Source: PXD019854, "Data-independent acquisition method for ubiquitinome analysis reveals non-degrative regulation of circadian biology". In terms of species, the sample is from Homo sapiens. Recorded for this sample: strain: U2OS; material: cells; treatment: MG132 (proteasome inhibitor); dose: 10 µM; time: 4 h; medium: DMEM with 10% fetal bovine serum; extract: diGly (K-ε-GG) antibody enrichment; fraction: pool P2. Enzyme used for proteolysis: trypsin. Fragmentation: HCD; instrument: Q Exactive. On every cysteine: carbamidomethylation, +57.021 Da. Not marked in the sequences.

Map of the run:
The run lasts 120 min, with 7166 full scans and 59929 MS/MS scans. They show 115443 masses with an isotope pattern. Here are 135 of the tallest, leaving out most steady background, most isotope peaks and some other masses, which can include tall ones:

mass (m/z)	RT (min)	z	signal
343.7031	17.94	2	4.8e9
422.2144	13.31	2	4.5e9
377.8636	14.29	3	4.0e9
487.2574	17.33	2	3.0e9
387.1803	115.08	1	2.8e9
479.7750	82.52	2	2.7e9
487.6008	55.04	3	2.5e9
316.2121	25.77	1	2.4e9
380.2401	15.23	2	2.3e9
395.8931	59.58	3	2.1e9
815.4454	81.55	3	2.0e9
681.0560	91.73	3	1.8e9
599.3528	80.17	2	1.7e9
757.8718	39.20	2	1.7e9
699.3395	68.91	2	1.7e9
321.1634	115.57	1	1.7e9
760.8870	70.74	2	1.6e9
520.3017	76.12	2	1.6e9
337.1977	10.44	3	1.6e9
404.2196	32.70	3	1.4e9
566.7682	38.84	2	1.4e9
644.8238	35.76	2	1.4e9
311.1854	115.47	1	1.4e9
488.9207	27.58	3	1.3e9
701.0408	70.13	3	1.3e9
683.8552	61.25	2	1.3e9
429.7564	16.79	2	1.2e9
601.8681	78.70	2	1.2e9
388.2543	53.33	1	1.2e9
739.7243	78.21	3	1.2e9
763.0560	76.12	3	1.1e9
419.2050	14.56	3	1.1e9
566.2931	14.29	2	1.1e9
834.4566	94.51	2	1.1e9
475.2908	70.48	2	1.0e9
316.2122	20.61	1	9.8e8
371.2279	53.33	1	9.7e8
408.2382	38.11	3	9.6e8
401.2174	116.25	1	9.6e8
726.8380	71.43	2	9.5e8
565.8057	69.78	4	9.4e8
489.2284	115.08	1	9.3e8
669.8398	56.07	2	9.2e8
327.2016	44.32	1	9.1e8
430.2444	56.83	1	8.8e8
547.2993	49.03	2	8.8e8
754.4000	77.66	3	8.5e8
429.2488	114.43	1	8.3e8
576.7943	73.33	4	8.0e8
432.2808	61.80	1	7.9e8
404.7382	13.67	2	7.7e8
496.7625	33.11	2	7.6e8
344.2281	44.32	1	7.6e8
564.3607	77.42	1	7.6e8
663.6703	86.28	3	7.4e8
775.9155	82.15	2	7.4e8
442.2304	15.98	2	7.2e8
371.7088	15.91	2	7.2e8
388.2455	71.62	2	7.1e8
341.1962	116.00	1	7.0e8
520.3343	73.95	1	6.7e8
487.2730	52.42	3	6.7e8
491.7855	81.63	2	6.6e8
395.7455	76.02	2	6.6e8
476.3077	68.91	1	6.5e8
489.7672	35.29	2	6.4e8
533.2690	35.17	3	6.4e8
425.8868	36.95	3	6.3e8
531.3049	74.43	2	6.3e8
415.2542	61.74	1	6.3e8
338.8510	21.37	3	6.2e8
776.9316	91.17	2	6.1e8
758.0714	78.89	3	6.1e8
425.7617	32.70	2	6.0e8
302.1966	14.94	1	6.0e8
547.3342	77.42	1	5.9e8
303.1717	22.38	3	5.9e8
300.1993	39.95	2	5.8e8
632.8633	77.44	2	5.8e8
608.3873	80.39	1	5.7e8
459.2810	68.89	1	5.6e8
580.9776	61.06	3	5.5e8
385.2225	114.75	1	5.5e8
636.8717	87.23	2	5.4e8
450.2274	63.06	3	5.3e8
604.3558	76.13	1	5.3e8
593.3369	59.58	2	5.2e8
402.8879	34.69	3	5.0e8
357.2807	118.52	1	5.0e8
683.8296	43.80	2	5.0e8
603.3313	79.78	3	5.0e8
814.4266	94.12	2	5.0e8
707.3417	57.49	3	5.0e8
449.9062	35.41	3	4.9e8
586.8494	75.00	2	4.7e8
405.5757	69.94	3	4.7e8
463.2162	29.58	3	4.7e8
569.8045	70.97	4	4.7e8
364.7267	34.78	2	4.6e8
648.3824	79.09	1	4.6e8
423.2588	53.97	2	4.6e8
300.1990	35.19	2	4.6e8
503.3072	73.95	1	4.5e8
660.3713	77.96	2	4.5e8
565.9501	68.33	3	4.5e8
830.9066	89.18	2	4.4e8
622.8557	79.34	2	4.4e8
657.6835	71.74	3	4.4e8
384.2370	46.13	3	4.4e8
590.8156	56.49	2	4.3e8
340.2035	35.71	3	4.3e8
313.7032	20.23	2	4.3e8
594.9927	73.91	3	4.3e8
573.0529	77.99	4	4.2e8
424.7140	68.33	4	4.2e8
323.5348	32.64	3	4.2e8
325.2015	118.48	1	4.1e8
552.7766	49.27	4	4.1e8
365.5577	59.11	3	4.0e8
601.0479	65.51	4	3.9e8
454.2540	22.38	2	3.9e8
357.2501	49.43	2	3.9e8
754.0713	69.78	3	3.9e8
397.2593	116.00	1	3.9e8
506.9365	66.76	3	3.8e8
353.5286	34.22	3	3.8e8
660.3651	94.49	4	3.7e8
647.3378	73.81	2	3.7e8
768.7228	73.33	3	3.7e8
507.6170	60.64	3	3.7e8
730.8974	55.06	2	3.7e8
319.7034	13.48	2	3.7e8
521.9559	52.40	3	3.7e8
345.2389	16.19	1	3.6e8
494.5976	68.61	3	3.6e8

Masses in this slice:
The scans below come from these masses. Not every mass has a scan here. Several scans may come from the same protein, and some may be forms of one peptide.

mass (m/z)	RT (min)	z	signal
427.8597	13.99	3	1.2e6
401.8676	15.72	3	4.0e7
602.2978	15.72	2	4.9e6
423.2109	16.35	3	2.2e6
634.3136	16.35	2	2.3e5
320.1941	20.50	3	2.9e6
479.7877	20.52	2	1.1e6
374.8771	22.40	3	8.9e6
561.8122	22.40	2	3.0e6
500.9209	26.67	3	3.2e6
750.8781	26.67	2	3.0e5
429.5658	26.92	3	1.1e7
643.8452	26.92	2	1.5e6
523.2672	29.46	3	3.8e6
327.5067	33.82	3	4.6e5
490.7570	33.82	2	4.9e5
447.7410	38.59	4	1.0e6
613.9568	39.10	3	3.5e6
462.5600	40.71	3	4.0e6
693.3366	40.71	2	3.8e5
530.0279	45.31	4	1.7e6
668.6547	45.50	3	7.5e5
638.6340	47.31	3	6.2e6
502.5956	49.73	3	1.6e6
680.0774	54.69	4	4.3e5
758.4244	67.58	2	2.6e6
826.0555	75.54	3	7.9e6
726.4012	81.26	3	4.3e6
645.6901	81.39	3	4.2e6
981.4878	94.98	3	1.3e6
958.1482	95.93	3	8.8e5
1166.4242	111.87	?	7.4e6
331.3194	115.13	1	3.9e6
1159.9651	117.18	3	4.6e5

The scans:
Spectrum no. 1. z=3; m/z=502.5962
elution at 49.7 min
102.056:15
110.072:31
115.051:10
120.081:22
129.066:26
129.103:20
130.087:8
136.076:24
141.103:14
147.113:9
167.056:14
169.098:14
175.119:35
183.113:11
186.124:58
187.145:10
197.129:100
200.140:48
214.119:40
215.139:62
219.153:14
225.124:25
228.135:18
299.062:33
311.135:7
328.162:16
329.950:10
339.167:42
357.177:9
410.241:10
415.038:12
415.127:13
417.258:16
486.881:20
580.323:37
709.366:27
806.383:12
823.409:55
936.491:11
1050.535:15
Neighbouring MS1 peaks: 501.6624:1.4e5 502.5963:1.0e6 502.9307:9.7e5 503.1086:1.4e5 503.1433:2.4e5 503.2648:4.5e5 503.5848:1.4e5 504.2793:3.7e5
Fragment assignments: {"175.119": "y1", "417.258": "y2", "580.323": "y3", "709.366": "y4", "823.409": "y5", "936.491": "y6", "1050.535": "y7", "357.177": "b3", "806.383": "y5-NH3", "225.124": "b2-H2O", "339.167": "b3-H2O", "102.056": "a1", "215.139": "a2", "328.162": "NVN internal", "136.076": "imm(Y)"}
Putative peptide: EINVNINEYK(+114.04)R
Chance of being right: 99%
Other possibilities: -
Source protein: Dynamin-binding protein (DNMBP, Q6XZF7)

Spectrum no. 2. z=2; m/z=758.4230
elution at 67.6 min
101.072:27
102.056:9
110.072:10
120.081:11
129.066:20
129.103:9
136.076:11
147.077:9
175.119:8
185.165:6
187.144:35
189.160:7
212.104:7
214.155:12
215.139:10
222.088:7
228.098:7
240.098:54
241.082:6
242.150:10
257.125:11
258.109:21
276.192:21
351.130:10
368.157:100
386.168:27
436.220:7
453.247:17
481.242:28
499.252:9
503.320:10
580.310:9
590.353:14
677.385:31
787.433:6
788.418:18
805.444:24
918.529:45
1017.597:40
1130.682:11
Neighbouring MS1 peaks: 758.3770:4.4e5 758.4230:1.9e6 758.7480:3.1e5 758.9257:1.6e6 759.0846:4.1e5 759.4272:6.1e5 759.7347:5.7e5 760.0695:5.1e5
Fragment assignments: no ion series assigned
Putative peptide: unassigned

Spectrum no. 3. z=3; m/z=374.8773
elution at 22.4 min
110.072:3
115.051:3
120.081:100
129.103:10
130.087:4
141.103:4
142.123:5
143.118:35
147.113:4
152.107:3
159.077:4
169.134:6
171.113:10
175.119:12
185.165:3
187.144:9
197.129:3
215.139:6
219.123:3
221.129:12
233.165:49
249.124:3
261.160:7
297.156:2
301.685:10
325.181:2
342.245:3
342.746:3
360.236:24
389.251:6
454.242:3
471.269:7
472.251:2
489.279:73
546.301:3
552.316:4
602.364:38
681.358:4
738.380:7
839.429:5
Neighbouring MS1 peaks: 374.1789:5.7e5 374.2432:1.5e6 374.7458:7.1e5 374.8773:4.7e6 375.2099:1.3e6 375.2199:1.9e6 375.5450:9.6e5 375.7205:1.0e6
Fragment assignments: {"147.113": "y1", "389.251": "y2", "552.316": "y3", "681.358": "y4", "738.380": "y5", "839.429": "y6", "171.113": "b2", "129.103": "y1-H2O", "130.087": "y1-NH3", "143.118": "a2"}
Putative peptide: AVLTGEYK(+114.04)K
Chance of being right: 99%
Other possibilities: -
Source protein: Poly [ADP-ribose] polymerase tankyrase-2 (TNKS2, Q9H2K2) (or a close relative)

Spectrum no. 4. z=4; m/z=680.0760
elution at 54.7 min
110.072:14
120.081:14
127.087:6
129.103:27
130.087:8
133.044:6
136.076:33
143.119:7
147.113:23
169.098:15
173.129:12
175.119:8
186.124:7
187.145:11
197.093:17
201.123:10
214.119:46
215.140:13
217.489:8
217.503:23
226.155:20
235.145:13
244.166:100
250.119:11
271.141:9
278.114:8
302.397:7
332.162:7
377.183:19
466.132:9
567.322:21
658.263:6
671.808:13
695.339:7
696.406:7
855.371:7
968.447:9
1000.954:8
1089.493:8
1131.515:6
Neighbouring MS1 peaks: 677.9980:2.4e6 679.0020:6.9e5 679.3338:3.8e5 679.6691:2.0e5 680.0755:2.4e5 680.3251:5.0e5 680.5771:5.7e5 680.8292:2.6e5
Fragment assignments: {"147.113": "y1", "244.166": "y2", "214.119": "b2", "377.183": "b3", "129.103": "y1-H2O", "130.087": "y1-NH3", "226.155": "y2-H2O", "696.406": "y6-H2O", "197.093": "b2-NH3", "186.124": "a2", "250.119": "NY-CO internal", "278.114": "NY internal", "110.072": "imm(H)", "120.081": "imm(F)", "133.044": "imm(C(cam))", "136.076": "imm(Y)"}
Putative peptide: VNYVK(+114.04)N(+0.98)NICFM(+15.99)SHHQEELVPK
Chance of being right: 25%
Other possibilities: VNYVK(+114.04)NN(+0.98)ICFM(+15.99)SHHQEELVPK - 25%; VNYVK(+114.04)NNICFM(+15.99)SHHQ(+0.98)EELVPK - 5%
Source protein: Solute carrier family 2, facilitated glucose transporter member 12 (SLC2A12, Q8TD20), if the peptide is right

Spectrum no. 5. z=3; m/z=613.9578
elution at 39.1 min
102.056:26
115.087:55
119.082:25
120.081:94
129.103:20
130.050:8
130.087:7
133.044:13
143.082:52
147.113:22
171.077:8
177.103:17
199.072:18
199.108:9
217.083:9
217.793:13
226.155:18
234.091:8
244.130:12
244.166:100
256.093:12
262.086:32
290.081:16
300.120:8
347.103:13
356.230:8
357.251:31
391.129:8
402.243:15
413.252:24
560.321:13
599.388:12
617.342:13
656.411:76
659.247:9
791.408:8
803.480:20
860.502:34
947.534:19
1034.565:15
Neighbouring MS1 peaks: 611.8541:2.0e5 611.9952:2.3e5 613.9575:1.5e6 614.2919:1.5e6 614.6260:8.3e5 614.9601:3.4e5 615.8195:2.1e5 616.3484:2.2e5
Fragment assignments: {"147.113": "y1", "244.166": "y2", "357.251": "y3", "599.388": "y4", "656.411": "y5", "803.480": "y6", "402.243": "y6²⁺", "860.502": "y7", "947.534": "y8", "1034.565": "y9", "143.082": "b2", "244.130": "b3", "129.103": "y1-H2O", "130.087": "y1-NH3", "226.155": "y2-H2O", "659.247": "b7-H2O", "115.087": "a2", "199.072": "SE-H2O internal", "217.083": "SE internal", "234.091": "TC-CO internal", "262.086": "TC internal", "290.081": "CE internal", "347.103": "CEG internal", "356.230": "K(+114.04)L internal", "391.129": "TCE internal", "413.252": "GK(+114.04)L internal", "560.321": "FGK(+114.04)L internal", "102.056": "imm(E)", "120.081": "imm(F)", "133.044": "imm(C(cam))"}
Putative peptide: AATCEGSESSGFGK(+114.04)LPK
Chance of being right: 99%
Other possibilities: -
Source protein: Centrosomal protein of 131 kDa (CEP131, Q9UPN4)

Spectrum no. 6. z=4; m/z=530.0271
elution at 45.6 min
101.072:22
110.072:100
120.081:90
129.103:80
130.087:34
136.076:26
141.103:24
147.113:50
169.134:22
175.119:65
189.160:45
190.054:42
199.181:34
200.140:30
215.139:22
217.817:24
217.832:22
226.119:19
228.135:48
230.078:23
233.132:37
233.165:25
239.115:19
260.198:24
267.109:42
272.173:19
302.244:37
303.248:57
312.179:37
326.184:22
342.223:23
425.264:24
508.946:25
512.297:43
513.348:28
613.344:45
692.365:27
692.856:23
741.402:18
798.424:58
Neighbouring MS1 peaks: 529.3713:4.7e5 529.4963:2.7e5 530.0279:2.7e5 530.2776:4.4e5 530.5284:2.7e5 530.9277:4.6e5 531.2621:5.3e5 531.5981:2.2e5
Fragment assignments: {"175.119": "y1", "312.179": "y2", "425.264": "y3", "512.297": "y4", "613.344": "y5", "741.402": "y6", "798.424": "y7", "267.109": "b2", "239.115": "a2", "101.072": "imm(Q)", "110.072": "imm(H)"}
Putative peptide: HEAK(+114.04)VNALDNLGQTSLHR
Chance of being right: 90%
Other possibilities: -
Source protein: Poly [ADP-ribose] polymerase tankyrase-2 (TNKS2, Q9H2K2)

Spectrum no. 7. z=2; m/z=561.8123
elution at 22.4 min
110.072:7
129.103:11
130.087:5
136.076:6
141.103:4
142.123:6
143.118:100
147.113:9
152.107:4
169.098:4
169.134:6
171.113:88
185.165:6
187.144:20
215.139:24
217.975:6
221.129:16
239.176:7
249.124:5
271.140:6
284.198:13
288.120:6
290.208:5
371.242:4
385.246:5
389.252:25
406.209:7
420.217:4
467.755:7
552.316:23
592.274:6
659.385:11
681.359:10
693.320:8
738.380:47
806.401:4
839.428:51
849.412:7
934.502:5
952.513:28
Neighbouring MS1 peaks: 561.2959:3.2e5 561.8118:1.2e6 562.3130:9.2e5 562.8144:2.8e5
The same neutral mass as scan 3, at another charge and at about the same time. Recurring here: scan 3's b2, y1, y2, y3, y4, y5 and y6.
Fragment assignments: {"147.113": "y1", "389.252": "y2", "552.316": "y3", "681.359": "y4", "738.380": "y5", "839.428": "y6", "420.217": "y6²⁺", "952.513": "y7", "171.113": "b2", "284.198": "b3", "385.246": "b4", "129.103": "y1-H2O", "130.087": "y1-NH3", "371.242": "y2-H2O", "934.502": "y7-H2O", "467.755": "y7-H2O²⁺", "143.118": "a2", "187.144": "LT-CO internal", "215.139": "LT internal", "288.120": "TGE internal", "406.209": "YK(+114.04) internal", "592.274": "GEYK(+114.04) internal", "136.076": "imm(Y)"}
Putative peptide: AVLTGEYK(+114.04)K
Chance of being right: 99%
Other possibilities: -
Source protein: Poly [ADP-ribose] polymerase tankyrase-2 (TNKS2, Q9H2K2) (or a close relative)

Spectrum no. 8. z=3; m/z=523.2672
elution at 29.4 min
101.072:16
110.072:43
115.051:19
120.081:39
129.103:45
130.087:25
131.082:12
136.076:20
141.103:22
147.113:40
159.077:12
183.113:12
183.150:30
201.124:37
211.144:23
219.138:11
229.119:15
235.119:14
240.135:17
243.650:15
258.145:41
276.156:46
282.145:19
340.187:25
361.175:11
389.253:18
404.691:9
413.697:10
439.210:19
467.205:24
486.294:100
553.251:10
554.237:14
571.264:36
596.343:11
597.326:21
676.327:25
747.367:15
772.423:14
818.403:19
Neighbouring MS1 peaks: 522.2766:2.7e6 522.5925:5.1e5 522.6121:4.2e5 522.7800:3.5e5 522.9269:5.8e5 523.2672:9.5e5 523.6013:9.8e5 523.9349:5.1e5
Fragment assignments: {"147.113": "y1", "276.156": "y2", "486.294": "y4", "243.650": "y4²⁺", "772.423": "y7", "467.205": "b4", "554.237": "b5", "129.103": "y1-H2O", "130.087": "y1-NH3", "258.145": "y2-H2O", "596.343": "y5-H2O", "597.326": "y5-NH3", "439.210": "a4", "131.082": "SA-CO internal", "159.077": "SA internal", "183.150": "PI-CO internal", "211.144": "PI internal", "340.187": "PIE internal", "101.072": "imm(Q)", "110.072": "imm(H)", "120.081": "imm(F)"}
Putative peptide: (-17.03)-QAFHSK(+114.04)SAQPIEK
Chance of being right: 99%
Other possibilities: -
Source protein: Cyclin-dependent kinase 6 (CDK6, Q00534)

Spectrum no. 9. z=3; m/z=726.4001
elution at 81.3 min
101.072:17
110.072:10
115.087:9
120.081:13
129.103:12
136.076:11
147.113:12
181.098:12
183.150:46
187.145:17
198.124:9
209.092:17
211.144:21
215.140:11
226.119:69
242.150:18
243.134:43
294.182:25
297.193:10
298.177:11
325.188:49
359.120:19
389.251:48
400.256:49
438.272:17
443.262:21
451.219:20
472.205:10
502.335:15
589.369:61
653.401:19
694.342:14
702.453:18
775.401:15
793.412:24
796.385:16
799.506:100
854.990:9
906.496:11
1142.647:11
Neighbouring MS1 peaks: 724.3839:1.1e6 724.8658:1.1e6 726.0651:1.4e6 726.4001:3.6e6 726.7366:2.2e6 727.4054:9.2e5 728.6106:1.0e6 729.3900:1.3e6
Fragment assignments: no ion series assigned
Putative peptide: no peptide assigned

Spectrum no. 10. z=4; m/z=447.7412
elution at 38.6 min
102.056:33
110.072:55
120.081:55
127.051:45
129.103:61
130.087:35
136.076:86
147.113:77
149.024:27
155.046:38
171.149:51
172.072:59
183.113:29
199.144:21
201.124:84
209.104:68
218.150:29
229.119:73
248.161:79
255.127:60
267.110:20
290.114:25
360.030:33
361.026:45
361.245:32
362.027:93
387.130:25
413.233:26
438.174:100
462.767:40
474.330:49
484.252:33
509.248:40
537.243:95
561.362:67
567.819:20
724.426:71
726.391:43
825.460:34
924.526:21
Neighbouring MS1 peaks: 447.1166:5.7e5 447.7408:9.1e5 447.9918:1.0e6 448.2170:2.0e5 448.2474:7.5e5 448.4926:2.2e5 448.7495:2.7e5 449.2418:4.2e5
Fragment assignments: {"147.113": "y1", "218.150": "y2", "484.252": "y4", "726.391": "y5", "825.460": "y6", "413.233": "y6²⁺", "924.526": "y7", "462.767": "y7²⁺", "209.104": "b2", "438.174": "b4", "537.243": "b5", "129.103": "y1-H2O", "130.087": "y1-NH3", "201.124": "y2-NH3", "567.819": "y9-H2O²⁺", "509.248": "a5", "102.056": "imm(E)", "110.072": "imm(H)"}
Putative peptide: AHNDVVEVVVK(+114.04)HEAK
Chance of being right: 99%
Other possibilities: -
Source protein: Poly [ADP-ribose] polymerase tankyrase-2 (TNKS2, Q9H2K2)

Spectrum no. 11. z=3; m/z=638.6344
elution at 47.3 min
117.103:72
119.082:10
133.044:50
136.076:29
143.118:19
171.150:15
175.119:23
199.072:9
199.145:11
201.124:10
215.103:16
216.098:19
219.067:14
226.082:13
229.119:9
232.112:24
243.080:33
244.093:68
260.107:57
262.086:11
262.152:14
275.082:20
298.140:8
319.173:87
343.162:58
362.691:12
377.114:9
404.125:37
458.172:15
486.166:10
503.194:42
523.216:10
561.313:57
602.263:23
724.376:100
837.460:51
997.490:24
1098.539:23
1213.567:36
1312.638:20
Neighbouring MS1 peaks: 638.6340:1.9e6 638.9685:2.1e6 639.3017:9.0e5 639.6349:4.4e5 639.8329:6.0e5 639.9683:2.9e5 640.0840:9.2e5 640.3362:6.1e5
Fragment assignments: {"175.119": "y1", "262.152": "y2", "319.173": "y3", "561.313": "y4", "724.376": "y5", "362.691": "y5²⁺", "837.460": "y6", "997.490": "y7", "1098.539": "y8", "1213.567": "y9", "1312.638": "y10", "260.107": "b2", "503.194": "b4", "602.263": "b5", "486.166": "b4-NH3", "232.112": "a2", "171.150": "VV-CO internal", "199.145": "VV internal", "201.124": "EV-CO internal", "215.103": "VD internal", "216.098": "NE-CO internal", "226.082": "NE-H2O internal", "229.119": "EV internal", "244.093": "NE internal", "262.086": "TC internal", "275.082": "CN internal", "343.162": "NEV internal", "377.114": "DTC internal", "404.125": "CNE internal", "133.044": "imm(C(cam))", "136.076": "imm(Y)"}
Putative peptide: VCNEVVDTCLYK(+114.04)GSR
Chance of being right: 99%
Other possibilities: -
Source protein: Protein phosphatase 1A (PPM1A, P35813)

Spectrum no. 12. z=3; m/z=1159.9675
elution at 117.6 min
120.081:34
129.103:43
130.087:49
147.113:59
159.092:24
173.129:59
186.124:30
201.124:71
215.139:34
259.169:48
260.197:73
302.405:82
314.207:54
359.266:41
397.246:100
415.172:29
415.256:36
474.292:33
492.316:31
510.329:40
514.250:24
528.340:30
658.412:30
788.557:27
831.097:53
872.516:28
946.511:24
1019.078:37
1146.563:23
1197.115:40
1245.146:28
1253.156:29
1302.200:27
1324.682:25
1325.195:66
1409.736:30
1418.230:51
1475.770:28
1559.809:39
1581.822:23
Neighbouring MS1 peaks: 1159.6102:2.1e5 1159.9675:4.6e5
Fragment assignments: no ion series assigned
Putative peptide: not identified

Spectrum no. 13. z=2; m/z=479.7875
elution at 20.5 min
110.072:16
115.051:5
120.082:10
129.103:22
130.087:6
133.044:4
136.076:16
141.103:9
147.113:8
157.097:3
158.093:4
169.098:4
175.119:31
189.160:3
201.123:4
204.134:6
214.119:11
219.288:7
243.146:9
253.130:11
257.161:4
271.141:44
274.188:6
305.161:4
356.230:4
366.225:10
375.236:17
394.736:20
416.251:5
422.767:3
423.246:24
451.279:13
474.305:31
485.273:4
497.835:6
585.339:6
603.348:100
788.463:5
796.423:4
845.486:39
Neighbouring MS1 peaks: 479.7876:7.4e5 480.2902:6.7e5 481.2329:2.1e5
Fragment assignments: {"175.119": "y1", "274.188": "y2", "375.236": "y3", "474.305": "y4", "603.348": "y5", "845.486": "y6", "423.246": "y6²⁺", "356.230": "b2", "485.273": "b3", "158.093": "y1-NH3", "257.161": "y2-NH3", "585.339": "y5-H2O", "201.123": "VT internal"}
Putative peptide: IK(+114.04)EVTVR
Chance of being right: 99%
Other possibilities: -
Source protein: Centrosomal protein of 131 kDa (CEP131, Q9UPN4)

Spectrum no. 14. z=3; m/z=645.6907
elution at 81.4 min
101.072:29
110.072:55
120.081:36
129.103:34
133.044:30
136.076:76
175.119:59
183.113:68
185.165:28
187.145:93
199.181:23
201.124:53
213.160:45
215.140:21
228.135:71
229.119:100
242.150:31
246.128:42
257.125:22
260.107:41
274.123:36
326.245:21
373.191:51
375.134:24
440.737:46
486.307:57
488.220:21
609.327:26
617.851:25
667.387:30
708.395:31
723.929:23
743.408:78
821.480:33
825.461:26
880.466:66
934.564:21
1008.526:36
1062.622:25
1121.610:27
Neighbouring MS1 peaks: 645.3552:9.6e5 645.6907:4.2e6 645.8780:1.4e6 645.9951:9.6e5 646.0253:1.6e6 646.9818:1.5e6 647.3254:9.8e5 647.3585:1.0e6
Fragment assignments: {"175.119": "y1", "486.307": "y4", "743.408": "y7", "880.466": "y8", "440.737": "y8²⁺", "1008.526": "y9", "1121.610": "y10", "617.851": "y11²⁺", "667.387": "y12²⁺", "723.929": "y13²⁺", "229.119": "b2", "488.220": "b4", "201.124": "a2", "185.165": "IV-CO internal", "187.145": "TI-CO internal", "213.160": "IV internal", "215.140": "TI internal", "242.150": "LQ internal", "246.128": "CI-CO internal", "260.107": "VC internal", "274.123": "CI internal", "326.245": "IVL internal", "373.191": "VCI internal", "375.134": "DVC internal", "101.072": "imm(Q)", "110.072": "imm(H)", "133.044": "imm(C(cam))"}
Putative peptide: IDVCIVLLQHGAEPTIR as its M+1 isotope
Chance of being right: 99%
Other possibilities: -
Source protein: Poly [ADP-ribose] polymerase tankyrase-2 (TNKS2, Q9H2K2)

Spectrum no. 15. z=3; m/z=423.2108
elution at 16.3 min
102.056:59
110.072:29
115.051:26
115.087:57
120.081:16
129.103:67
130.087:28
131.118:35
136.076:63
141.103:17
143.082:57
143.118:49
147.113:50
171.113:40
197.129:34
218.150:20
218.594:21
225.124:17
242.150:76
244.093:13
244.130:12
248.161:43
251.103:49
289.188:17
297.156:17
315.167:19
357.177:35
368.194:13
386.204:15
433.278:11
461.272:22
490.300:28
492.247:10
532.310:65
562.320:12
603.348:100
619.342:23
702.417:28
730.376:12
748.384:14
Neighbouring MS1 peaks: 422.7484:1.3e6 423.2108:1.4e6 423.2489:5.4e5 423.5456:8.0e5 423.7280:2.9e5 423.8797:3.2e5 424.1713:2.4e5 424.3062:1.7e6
Fragment assignments: {"147.113": "y1", "248.161": "y2", "490.300": "y3", "619.342": "y4", "748.384": "y5", "242.150": "b2", "357.177": "b3", "129.103": "y1-H2O", "130.087": "y1-NH3", "730.376": "y5-H2O", "225.124": "b2-NH3", "102.056": "imm(E)", "136.076": "imm(Y)"}
Putative peptide: LQDYEEK(+114.04)TK
Chance of being right: 99%
Other possibilities: -
Source protein: Ezrin (EZR, P15311)
Another precursor seems to contribute: AAVAATAAAK (2+, m/z 422.75): b2 143.082, y2 218.150, y3 289.188, y5 461.272, y6 532.310, y7 603.348, y8 702.417

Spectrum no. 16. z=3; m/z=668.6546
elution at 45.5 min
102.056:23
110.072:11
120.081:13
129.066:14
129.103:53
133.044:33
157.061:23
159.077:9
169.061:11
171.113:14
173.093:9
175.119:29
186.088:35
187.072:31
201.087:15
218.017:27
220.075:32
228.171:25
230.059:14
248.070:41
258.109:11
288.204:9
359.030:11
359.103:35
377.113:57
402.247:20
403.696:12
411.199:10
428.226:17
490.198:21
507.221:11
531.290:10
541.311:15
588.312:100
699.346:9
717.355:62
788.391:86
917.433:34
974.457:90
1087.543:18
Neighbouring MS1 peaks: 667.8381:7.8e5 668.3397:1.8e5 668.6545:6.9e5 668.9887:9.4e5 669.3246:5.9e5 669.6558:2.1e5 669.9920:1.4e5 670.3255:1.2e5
Fragment assignments: {"175.119": "y1", "288.204": "y2", "402.247": "y3", "531.290": "y4", "588.312": "y5", "717.355": "y6", "788.391": "y7", "974.457": "y9", "1087.543": "y10", "248.070": "b2", "377.113": "b3", "490.198": "b4", "699.346": "y6-H2O", "230.059": "b2-H2O", "359.103": "b3-H2O", "133.044": "a1", "220.075": "a2", "159.077": "GE-CO internal", "169.061": "GE-H2O internal", "171.113": "LG internal", "173.093": "EA-CO internal", "186.088": "GQ internal", "187.072": "GE internal", "201.087": "EA internal", "258.109": "GEA internal", "428.226": "K(+114.04)GQ internal", "541.311": "LK(+114.04)GQ internal", "102.056": "imm(E)"}
Putative peptide: CSELK(+114.04)GQLGEAEGENLR
Chance of being right: 99%
Other possibilities: -
Source protein: Centrosomal protein of 131 kDa (CEP131, Q9UPN4)

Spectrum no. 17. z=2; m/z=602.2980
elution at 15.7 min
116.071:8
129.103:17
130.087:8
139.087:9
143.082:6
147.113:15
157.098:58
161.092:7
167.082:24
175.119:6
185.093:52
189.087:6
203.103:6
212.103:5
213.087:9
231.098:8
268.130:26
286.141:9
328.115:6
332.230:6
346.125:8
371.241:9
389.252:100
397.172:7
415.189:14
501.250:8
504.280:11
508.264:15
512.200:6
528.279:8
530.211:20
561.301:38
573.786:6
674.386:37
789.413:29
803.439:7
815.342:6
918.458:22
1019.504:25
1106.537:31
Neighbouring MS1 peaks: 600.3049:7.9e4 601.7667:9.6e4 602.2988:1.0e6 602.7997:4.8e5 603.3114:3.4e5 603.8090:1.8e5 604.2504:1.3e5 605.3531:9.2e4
Fragment assignments: {"147.113": "y1", "389.252": "y2", "504.280": "y3", "561.301": "y4", "674.386": "y5", "789.413": "y6", "918.458": "y7", "1019.504": "y8", "1106.537": "y9", "185.093": "b2", "286.141": "b3", "530.211": "b5", "815.342": "b8", "129.103": "y1-H2O", "130.087": "y1-NH3", "371.241": "y2-H2O", "501.250": "y8-H2O²⁺", "167.082": "b2-H2O", "268.130": "b3-H2O", "397.172": "b4-H2O", "512.200": "b5-H2O", "157.098": "a2", "161.092": "ST-CO internal", "189.087": "ST internal", "203.103": "TE-CO internal", "213.087": "TE-H2O internal", "231.098": "TE internal", "328.115": "TED-H2O internal", "346.125": "TED internal", "528.279": "LGDK(+114.04) internal"}
Putative peptide: PSTEDLGDK(+114.04)K
Chance of being right: 99%
Other possibilities: -
Source protein: Small ubiquitin-related modifier 1 (SUMO1, P63165)

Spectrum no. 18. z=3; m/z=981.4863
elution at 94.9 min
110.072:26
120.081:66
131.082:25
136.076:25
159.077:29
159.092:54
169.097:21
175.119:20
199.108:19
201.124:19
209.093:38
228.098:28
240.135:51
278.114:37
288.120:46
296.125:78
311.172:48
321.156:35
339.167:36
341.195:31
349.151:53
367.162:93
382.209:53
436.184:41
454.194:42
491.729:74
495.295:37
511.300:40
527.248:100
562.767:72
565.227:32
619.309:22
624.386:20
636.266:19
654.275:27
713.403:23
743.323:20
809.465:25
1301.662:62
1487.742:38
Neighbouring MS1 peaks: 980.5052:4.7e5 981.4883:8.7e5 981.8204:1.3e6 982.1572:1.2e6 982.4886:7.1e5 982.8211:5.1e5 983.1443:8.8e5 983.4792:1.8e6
Fragment assignments: {"341.195": "y3", "511.300": "y5", "624.386": "y6", "809.465": "y8", "1301.662": "y13", "1487.742": "y14", "743.323": "b8", "209.093": "b2-H2O", "296.125": "b3-H2O", "367.162": "b4-H2O", "454.194": "b5-H2O", "654.275": "b7-H2O", "199.108": "a2", "131.082": "SA-CO internal", "159.077": "SA internal", "169.097": "AP internal", "240.135": "AAP internal", "288.120": "ASE internal", "311.172": "AAPA internal", "349.151": "YGQ internal", "382.209": "PAAAA internal", "436.184": "ANSY internal", "495.295": "PAAAAL internal", "110.072": "imm(H)", "120.081": "imm(F)", "136.076": "imm(Y)", "159.092": "imm(W)"}
Putative peptide: EPSASEAAPAAAALFAWGANSYGQLGLGHK
Chance of being right: 60%
Other possibilities: -
Source protein: Secretion-regulating guanine nucleotide exchange factor (SERGEF, Q9UGK8), if the peptide is right

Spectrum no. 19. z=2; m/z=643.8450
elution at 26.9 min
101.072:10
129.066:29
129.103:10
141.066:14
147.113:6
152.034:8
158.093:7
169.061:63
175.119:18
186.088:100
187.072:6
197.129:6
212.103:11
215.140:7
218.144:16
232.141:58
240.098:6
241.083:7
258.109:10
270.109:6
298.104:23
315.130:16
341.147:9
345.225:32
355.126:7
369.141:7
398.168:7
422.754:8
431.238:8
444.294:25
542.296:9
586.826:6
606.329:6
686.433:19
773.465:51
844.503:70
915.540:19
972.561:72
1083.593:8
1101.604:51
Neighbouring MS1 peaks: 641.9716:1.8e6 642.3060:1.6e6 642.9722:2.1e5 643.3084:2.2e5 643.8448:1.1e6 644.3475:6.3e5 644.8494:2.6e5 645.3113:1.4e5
Fragment assignments: {"175.119": "y1", "232.141": "y2", "345.225": "y3", "444.294": "y4", "686.433": "y5", "773.465": "y6", "844.503": "y7", "422.754": "y7²⁺", "915.540": "y8", "972.561": "y9", "1101.604": "y10", "186.088": "b2", "315.130": "b3", "1083.593": "y10-H2O", "542.296": "y10-H2O²⁺", "606.329": "y11-H2O²⁺", "169.061": "b2-NH3", "298.104": "b3-NH3", "355.126": "b4-NH3", "158.093": "a2", "129.066": "GA internal", "187.072": "EG internal", "240.098": "QE-H2O internal", "258.109": "QE internal", "101.072": "imm(Q)"}
Putative peptide: GQEGAASK(+114.04)VLGR
Chance of being right: 99%
Other possibilities: -
Source protein: Solute carrier family 2, facilitated glucose transporter member 12 (SLC2A12, Q8TD20)

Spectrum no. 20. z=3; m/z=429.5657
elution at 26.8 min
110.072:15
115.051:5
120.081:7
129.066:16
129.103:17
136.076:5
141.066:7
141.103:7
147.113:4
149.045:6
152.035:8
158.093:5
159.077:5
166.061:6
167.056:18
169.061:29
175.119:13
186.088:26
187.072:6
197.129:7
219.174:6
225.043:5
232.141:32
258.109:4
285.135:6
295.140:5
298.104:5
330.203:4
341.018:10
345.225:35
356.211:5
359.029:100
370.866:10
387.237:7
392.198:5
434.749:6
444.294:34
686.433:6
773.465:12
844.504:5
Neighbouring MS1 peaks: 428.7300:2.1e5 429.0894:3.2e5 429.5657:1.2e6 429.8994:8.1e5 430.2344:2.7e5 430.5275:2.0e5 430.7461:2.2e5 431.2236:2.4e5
Same neutral mass as scan 19, in a different charge state and at about the same time. Recurring here: that scan's b2, y1, y2, y3, y4, y5, y6 and y7.
Fragment assignments: {"175.119": "y1", "232.141": "y2", "345.225": "y3", "444.294": "y4", "686.433": "y5", "773.465": "y6", "387.237": "y6²⁺", "844.504": "y7", "186.088": "b2", "169.061": "b2-NH3", "298.104": "b3-NH3", "158.093": "a2", "129.066": "GA internal", "141.066": "AS-H2O internal", "159.077": "AS internal", "187.072": "EG internal", "258.109": "QE internal"}
Putative peptide: GQEGAASK(+114.04)VLGR
Chance of being right: 99%
Other possibilities: -
Source protein: Solute carrier family 2, facilitated glucose transporter member 12 (SLC2A12, Q8TD20)

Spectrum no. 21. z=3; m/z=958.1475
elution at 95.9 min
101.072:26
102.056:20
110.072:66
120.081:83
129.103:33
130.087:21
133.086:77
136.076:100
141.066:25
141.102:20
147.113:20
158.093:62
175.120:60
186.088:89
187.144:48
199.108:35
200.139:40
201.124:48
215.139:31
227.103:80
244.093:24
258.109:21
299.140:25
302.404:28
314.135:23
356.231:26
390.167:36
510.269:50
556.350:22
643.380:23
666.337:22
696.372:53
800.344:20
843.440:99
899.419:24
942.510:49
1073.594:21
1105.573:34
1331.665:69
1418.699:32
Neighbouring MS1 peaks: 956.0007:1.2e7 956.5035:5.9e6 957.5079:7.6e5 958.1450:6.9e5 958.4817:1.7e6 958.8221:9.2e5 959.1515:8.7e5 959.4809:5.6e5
Fragment assignments: {"175.120": "y1", "510.269": "y4", "696.372": "y6", "843.440": "y7", "942.510": "y8", "1105.573": "y9", "1331.665": "y11", "666.337": "y11²⁺", "1418.699": "y12", "186.088": "b2", "800.344": "b7", "899.419": "b8", "158.093": "a2", "199.108": "PE-CO internal", "201.124": "IS internal", "227.103": "PE internal", "244.093": "DQ internal", "258.109": "QE internal", "314.135": "SPE internal", "356.231": "K(+114.04)I internal", "390.167": "PEY internal", "556.350": "K(+114.04)ISL internal", "101.072": "imm(Q)", "102.056": "imm(E)", "120.081": "imm(F)", "136.076": "imm(Y)"}
Putative peptide: NADQEELVK(+114.04)ISLSPEYVFSVSTFR
Chance of being right: 90%
Other possibilities: -
Source protein: Collagen alpha-3(VI) chain (COL6A3, P12111)

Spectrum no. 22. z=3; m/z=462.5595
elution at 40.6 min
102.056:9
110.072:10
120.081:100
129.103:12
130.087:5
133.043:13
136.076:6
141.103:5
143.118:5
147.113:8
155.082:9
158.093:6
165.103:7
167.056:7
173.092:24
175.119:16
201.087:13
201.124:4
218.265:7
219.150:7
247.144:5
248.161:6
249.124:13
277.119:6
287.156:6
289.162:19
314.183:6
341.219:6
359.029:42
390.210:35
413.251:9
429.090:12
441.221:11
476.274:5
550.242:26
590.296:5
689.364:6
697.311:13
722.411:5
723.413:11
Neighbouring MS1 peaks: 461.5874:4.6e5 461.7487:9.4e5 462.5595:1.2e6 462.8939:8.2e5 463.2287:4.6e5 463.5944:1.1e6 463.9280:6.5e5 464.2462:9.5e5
Fragment assignments: {"175.119": "y1", "289.162": "y3", "390.210": "y4", "550.242": "y5", "697.311": "y6", "277.119": "b2", "590.296": "b4", "689.364": "b5", "158.093": "y1-NH3", "249.124": "a2", "219.150": "VF-CO internal", "247.144": "VF internal", "314.183": "K(+114.04)A internal", "413.251": "K(+114.04)AV internal", "102.056": "imm(E)", "120.081": "imm(F)", "133.043": "imm(C(cam))"}
Putative peptide: FEK(+114.04)AVFCTGGR
Chance of being right: 99%
Other possibilities: -
Source protein: Denticleless protein homolog (DTL, Q9NZJ0)

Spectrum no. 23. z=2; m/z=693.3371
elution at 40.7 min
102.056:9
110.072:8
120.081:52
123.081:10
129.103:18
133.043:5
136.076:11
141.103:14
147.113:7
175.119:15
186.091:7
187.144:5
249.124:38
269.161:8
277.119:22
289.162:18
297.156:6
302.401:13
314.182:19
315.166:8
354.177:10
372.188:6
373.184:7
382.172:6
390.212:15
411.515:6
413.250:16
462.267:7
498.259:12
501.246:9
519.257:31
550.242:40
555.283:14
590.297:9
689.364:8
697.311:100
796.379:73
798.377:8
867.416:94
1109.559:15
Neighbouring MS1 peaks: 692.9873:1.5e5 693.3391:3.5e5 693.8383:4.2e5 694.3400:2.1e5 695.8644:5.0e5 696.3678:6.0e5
Same neutral mass as scan 22, at another charge and at about the same time. The peaks in common include scan 22's b2, b4, b5, y1, y3, y4, y5 and y6.
Fragment assignments: {"175.119": "y1", "289.162": "y3", "390.212": "y4", "550.242": "y5", "697.311": "y6", "796.379": "y7", "867.416": "y8", "1109.559": "y9", "555.283": "y9²⁺", "277.119": "b2", "519.257": "b3", "590.297": "b4", "689.364": "b5", "373.184": "y4-NH3", "501.246": "b3-H2O", "249.124": "a2", "314.182": "K(+114.04)A internal", "354.177": "EK(+114.04)-H2O internal", "372.188": "EK(+114.04) internal", "413.250": "K(+114.04)AV internal", "102.056": "imm(E)", "120.081": "imm(F)", "133.043": "imm(C(cam))"}
Putative peptide: FEK(+114.04)AVFCTGGR
Chance of being right: 99%
Other possibilities: -
Source protein: Denticleless protein homolog (DTL, Q9NZJ0)

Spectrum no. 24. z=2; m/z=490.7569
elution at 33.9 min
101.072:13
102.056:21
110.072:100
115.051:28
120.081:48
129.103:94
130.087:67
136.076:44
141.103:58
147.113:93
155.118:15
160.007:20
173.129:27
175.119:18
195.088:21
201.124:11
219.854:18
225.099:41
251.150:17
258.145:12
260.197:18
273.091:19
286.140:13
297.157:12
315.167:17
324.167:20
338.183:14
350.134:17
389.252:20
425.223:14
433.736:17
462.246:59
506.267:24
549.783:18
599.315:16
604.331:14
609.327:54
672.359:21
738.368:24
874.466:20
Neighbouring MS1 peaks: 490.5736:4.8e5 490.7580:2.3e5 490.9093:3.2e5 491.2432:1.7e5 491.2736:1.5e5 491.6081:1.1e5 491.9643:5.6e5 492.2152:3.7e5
Fragment assignments: {"147.113": "y1", "260.197": "y2", "609.327": "y5", "738.368": "y6", "129.103": "y1-H2O", "130.087": "y1-NH3", "350.134": "GEY internal", "102.056": "imm(E)", "136.076": "imm(Y)"}
Putative peptide: K(+114.04)EGEYIK
Chance of being right: 98%
Other possibilities: -
Source protein: Small ubiquitin-related modifier 1 (SUMO1, P63165)

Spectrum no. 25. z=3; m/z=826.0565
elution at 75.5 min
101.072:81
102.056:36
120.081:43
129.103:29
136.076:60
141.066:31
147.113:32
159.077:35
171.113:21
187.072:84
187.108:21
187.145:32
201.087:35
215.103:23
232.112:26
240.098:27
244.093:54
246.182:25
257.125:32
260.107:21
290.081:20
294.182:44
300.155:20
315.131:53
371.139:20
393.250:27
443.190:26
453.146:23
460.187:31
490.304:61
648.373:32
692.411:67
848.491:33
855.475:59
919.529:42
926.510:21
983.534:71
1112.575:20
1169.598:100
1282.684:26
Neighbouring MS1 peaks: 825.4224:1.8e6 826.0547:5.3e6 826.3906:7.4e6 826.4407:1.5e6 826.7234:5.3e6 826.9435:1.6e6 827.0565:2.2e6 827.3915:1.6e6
Fragment assignments: {"147.113": "y1", "294.182": "y2", "393.250": "y3", "692.411": "y5", "855.475": "y6", "926.510": "y7", "983.534": "y8", "1112.575": "y9", "1169.598": "y10", "1282.684": "y11", "187.072": "b2", "315.131": "b3", "443.190": "b4", "129.103": "y1-H2O", "159.077": "a2", "171.113": "VA internal", "201.087": "AE internal", "232.112": "CV-CO internal", "244.093": "DQ internal", "257.125": "QQ internal", "260.107": "CV internal", "290.081": "EC internal", "300.155": "VAE internal", "453.146": "YEC internal", "460.187": "ECVA internal", "101.072": "imm(Q)", "102.056": "imm(E)", "120.081": "imm(F)", "136.076": "imm(Y)"}
Putative peptide: ADQQYECVAEIGEGAYGK(+114.04)VFK
Chance of being right: 99%
Other possibilities: -
Source protein: Cyclin-dependent kinase 6 (CDK6, Q00534)

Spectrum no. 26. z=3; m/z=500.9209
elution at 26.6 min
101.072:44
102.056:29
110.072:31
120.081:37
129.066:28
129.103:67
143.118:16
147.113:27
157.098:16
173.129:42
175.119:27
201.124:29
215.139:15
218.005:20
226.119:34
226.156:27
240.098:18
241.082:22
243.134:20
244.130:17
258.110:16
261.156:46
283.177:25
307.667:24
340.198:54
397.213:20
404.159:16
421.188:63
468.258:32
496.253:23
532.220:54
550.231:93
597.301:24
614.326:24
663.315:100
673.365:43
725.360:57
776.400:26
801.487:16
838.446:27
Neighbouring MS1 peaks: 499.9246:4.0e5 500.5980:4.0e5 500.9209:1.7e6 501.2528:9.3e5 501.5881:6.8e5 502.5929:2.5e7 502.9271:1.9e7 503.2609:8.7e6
Fragment assignments: {"147.113": "y1", "261.156": "y2", "421.188": "y3", "550.231": "y4", "663.315": "y5", "776.400": "y6", "340.198": "b2", "468.258": "b3", "597.301": "b4", "725.360": "b5", "838.446": "b6", "129.103": "y1-H2O", "244.130": "y2-NH3", "404.159": "y3-NH3", "532.220": "y4-H2O", "226.119": "b3-NH3²⁺", "215.139": "LE-CO internal", "240.098": "QE-H2O internal", "243.134": "LE internal", "258.110": "QE internal", "101.072": "imm(Q)", "102.056": "imm(E)"}
Putative peptide: K(+114.04)PQEQLLECNK
Chance of being right: 99%
Other possibilities: -
Source protein: Solute carrier family 2, facilitated glucose transporter member 12 (SLC2A12, Q8TD20)

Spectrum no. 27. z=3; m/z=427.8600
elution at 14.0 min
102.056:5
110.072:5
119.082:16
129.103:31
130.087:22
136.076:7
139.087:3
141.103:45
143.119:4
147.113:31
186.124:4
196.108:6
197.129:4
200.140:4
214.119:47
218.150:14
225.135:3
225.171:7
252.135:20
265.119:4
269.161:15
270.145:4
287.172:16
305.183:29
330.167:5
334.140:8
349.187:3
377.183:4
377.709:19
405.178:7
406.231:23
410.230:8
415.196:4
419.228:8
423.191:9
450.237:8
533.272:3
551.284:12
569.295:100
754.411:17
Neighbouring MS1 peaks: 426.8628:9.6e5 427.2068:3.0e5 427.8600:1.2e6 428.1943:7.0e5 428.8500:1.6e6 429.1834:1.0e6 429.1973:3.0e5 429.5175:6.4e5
Fragment assignments: {"147.113": "y1", "423.191": "y3", "415.196": "b3", "129.103": "y1-H2O", "130.087": "y1-NH3", "405.178": "y3-H2O", "102.056": "imm(E)"}
Putative peptide: K(+114.04)GDEDSLM(+15.99)EK
Chance of being right: 90%
Other possibilities: -
Source protein: Dynamin-binding protein (DNMBP, Q6XZF7)

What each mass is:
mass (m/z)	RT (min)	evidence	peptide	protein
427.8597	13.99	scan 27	K(+114.04)GDEDSLM(+15.99)EK	DNMBP
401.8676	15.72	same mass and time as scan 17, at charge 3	PSTEDLGDK(+114.04)K	SUMO1
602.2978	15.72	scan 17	PSTEDLGDK(+114.04)K	SUMO1
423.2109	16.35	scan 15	LQDYEEK(+114.04)TK	EZR
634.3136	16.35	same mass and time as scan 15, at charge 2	LQDYEEK(+114.04)TK	EZR
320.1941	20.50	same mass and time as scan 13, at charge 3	IK(+114.04)EVTVR	CEP131
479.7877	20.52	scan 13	IK(+114.04)EVTVR	CEP131
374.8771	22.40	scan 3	AVLTGEYK(+114.04)K	TNKS2 (or a close relative)
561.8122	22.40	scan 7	AVLTGEYK(+114.04)K	TNKS2 (or a close relative)
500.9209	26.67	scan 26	K(+114.04)PQEQLLECNK	SLC2A12
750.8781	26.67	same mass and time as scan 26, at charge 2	K(+114.04)PQEQLLECNK	SLC2A12
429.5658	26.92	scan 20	GQEGAASK(+114.04)VLGR	SLC2A12
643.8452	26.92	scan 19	GQEGAASK(+114.04)VLGR	SLC2A12
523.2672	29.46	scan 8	(-17.03)-QAFHSK(+114.04)SAQPIEK	CDK6
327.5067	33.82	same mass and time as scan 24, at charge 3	K(+114.04)EGEYIK	SUMO1
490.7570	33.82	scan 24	K(+114.04)EGEYIK	SUMO1
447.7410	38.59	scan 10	AHNDVVEVVVK(+114.04)HEAK	TNKS2
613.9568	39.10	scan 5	AATCEGSESSGFGK(+114.04)LPK	CEP131
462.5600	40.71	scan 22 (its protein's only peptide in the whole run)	FEK(+114.04)AVFCTGGR	DTL (rests on one peptide)
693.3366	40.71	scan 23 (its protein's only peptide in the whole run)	FEK(+114.04)AVFCTGGR	DTL (rests on one peptide)
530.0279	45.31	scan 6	HEAK(+114.04)VNALDNLGQTSLHR	TNKS2
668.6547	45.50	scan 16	CSELK(+114.04)GQLGEAEGENLR	CEP131
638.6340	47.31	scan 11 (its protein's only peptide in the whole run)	VCNEVVDTCLYK(+114.04)GSR	PPM1A (rests on one peptide)
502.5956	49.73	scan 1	EINVNINEYK(+114.04)R	DNMBP
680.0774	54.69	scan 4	VNYVK(+114.04)N(+0.98)NICFM(+15.99)SHHQEELVPK (only a guess)	SLC2A12, if the peptide is right
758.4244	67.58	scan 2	unknown	-
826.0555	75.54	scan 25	ADQQYECVAEIGEGAYGK(+114.04)VFK	CDK6
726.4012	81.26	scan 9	unknown	-
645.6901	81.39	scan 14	IDVCIVLLQHGAEPTIR as its M+1 isotope	TNKS2
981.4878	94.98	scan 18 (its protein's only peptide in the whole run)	EPSASEAAPAAAALFAWGANSYGQLGLGHK (uncertain)	SERGEF, if the peptide is right (rests on one peptide)
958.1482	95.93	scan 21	NADQEELVK(+114.04)ISLSPEYVFSVSTFR	COL6A3
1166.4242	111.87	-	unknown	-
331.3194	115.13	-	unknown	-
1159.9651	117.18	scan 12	unknown	-

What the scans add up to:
- Scans 1 and 27: 2 peptides of Dynamin-binding protein (DNMBP, Q6XZF7). These scans cover residues 959-969 and 979-988 of its 1577 residues.
- Scans 3, 6, 7, 10 and 14: 4 peptides of Poly [ADP-ribose] polymerase tankyrase-2 (TNKS2, Q9H2K2). These scans cover residues 137-153, 170-178 and 411-439 of its 1166 residues. 1 of the peptides could also come from a close relative.
- Scans 5, 13 and 16: 3 peptides of Centrosomal protein of 131 kDa (CEP131, Q9UPN4). These scans cover residues 215-231, 703-709 and 951-967 of its 1083 residues.
- Scans 8 and 25: 2 peptides of Cyclin-dependent kinase 6 (CDK6, Q00534). These scans cover residues 9-29 and 252-264 of its 326 residues.
- Scans 17 and 24: 2 peptides of Small ubiquitin-related modifier 1 (SUMO1, P63165). These scans cover residues 8-23 of its 101 residues.
- Scans 19, 20 and 26: 2 peptides of Solute carrier family 2, facilitated glucose transporter member 12 (SLC2A12, Q8TD20). These scans cover residues 228-239 and 593-603 of its 617 residues. Scan 4 may belong here too.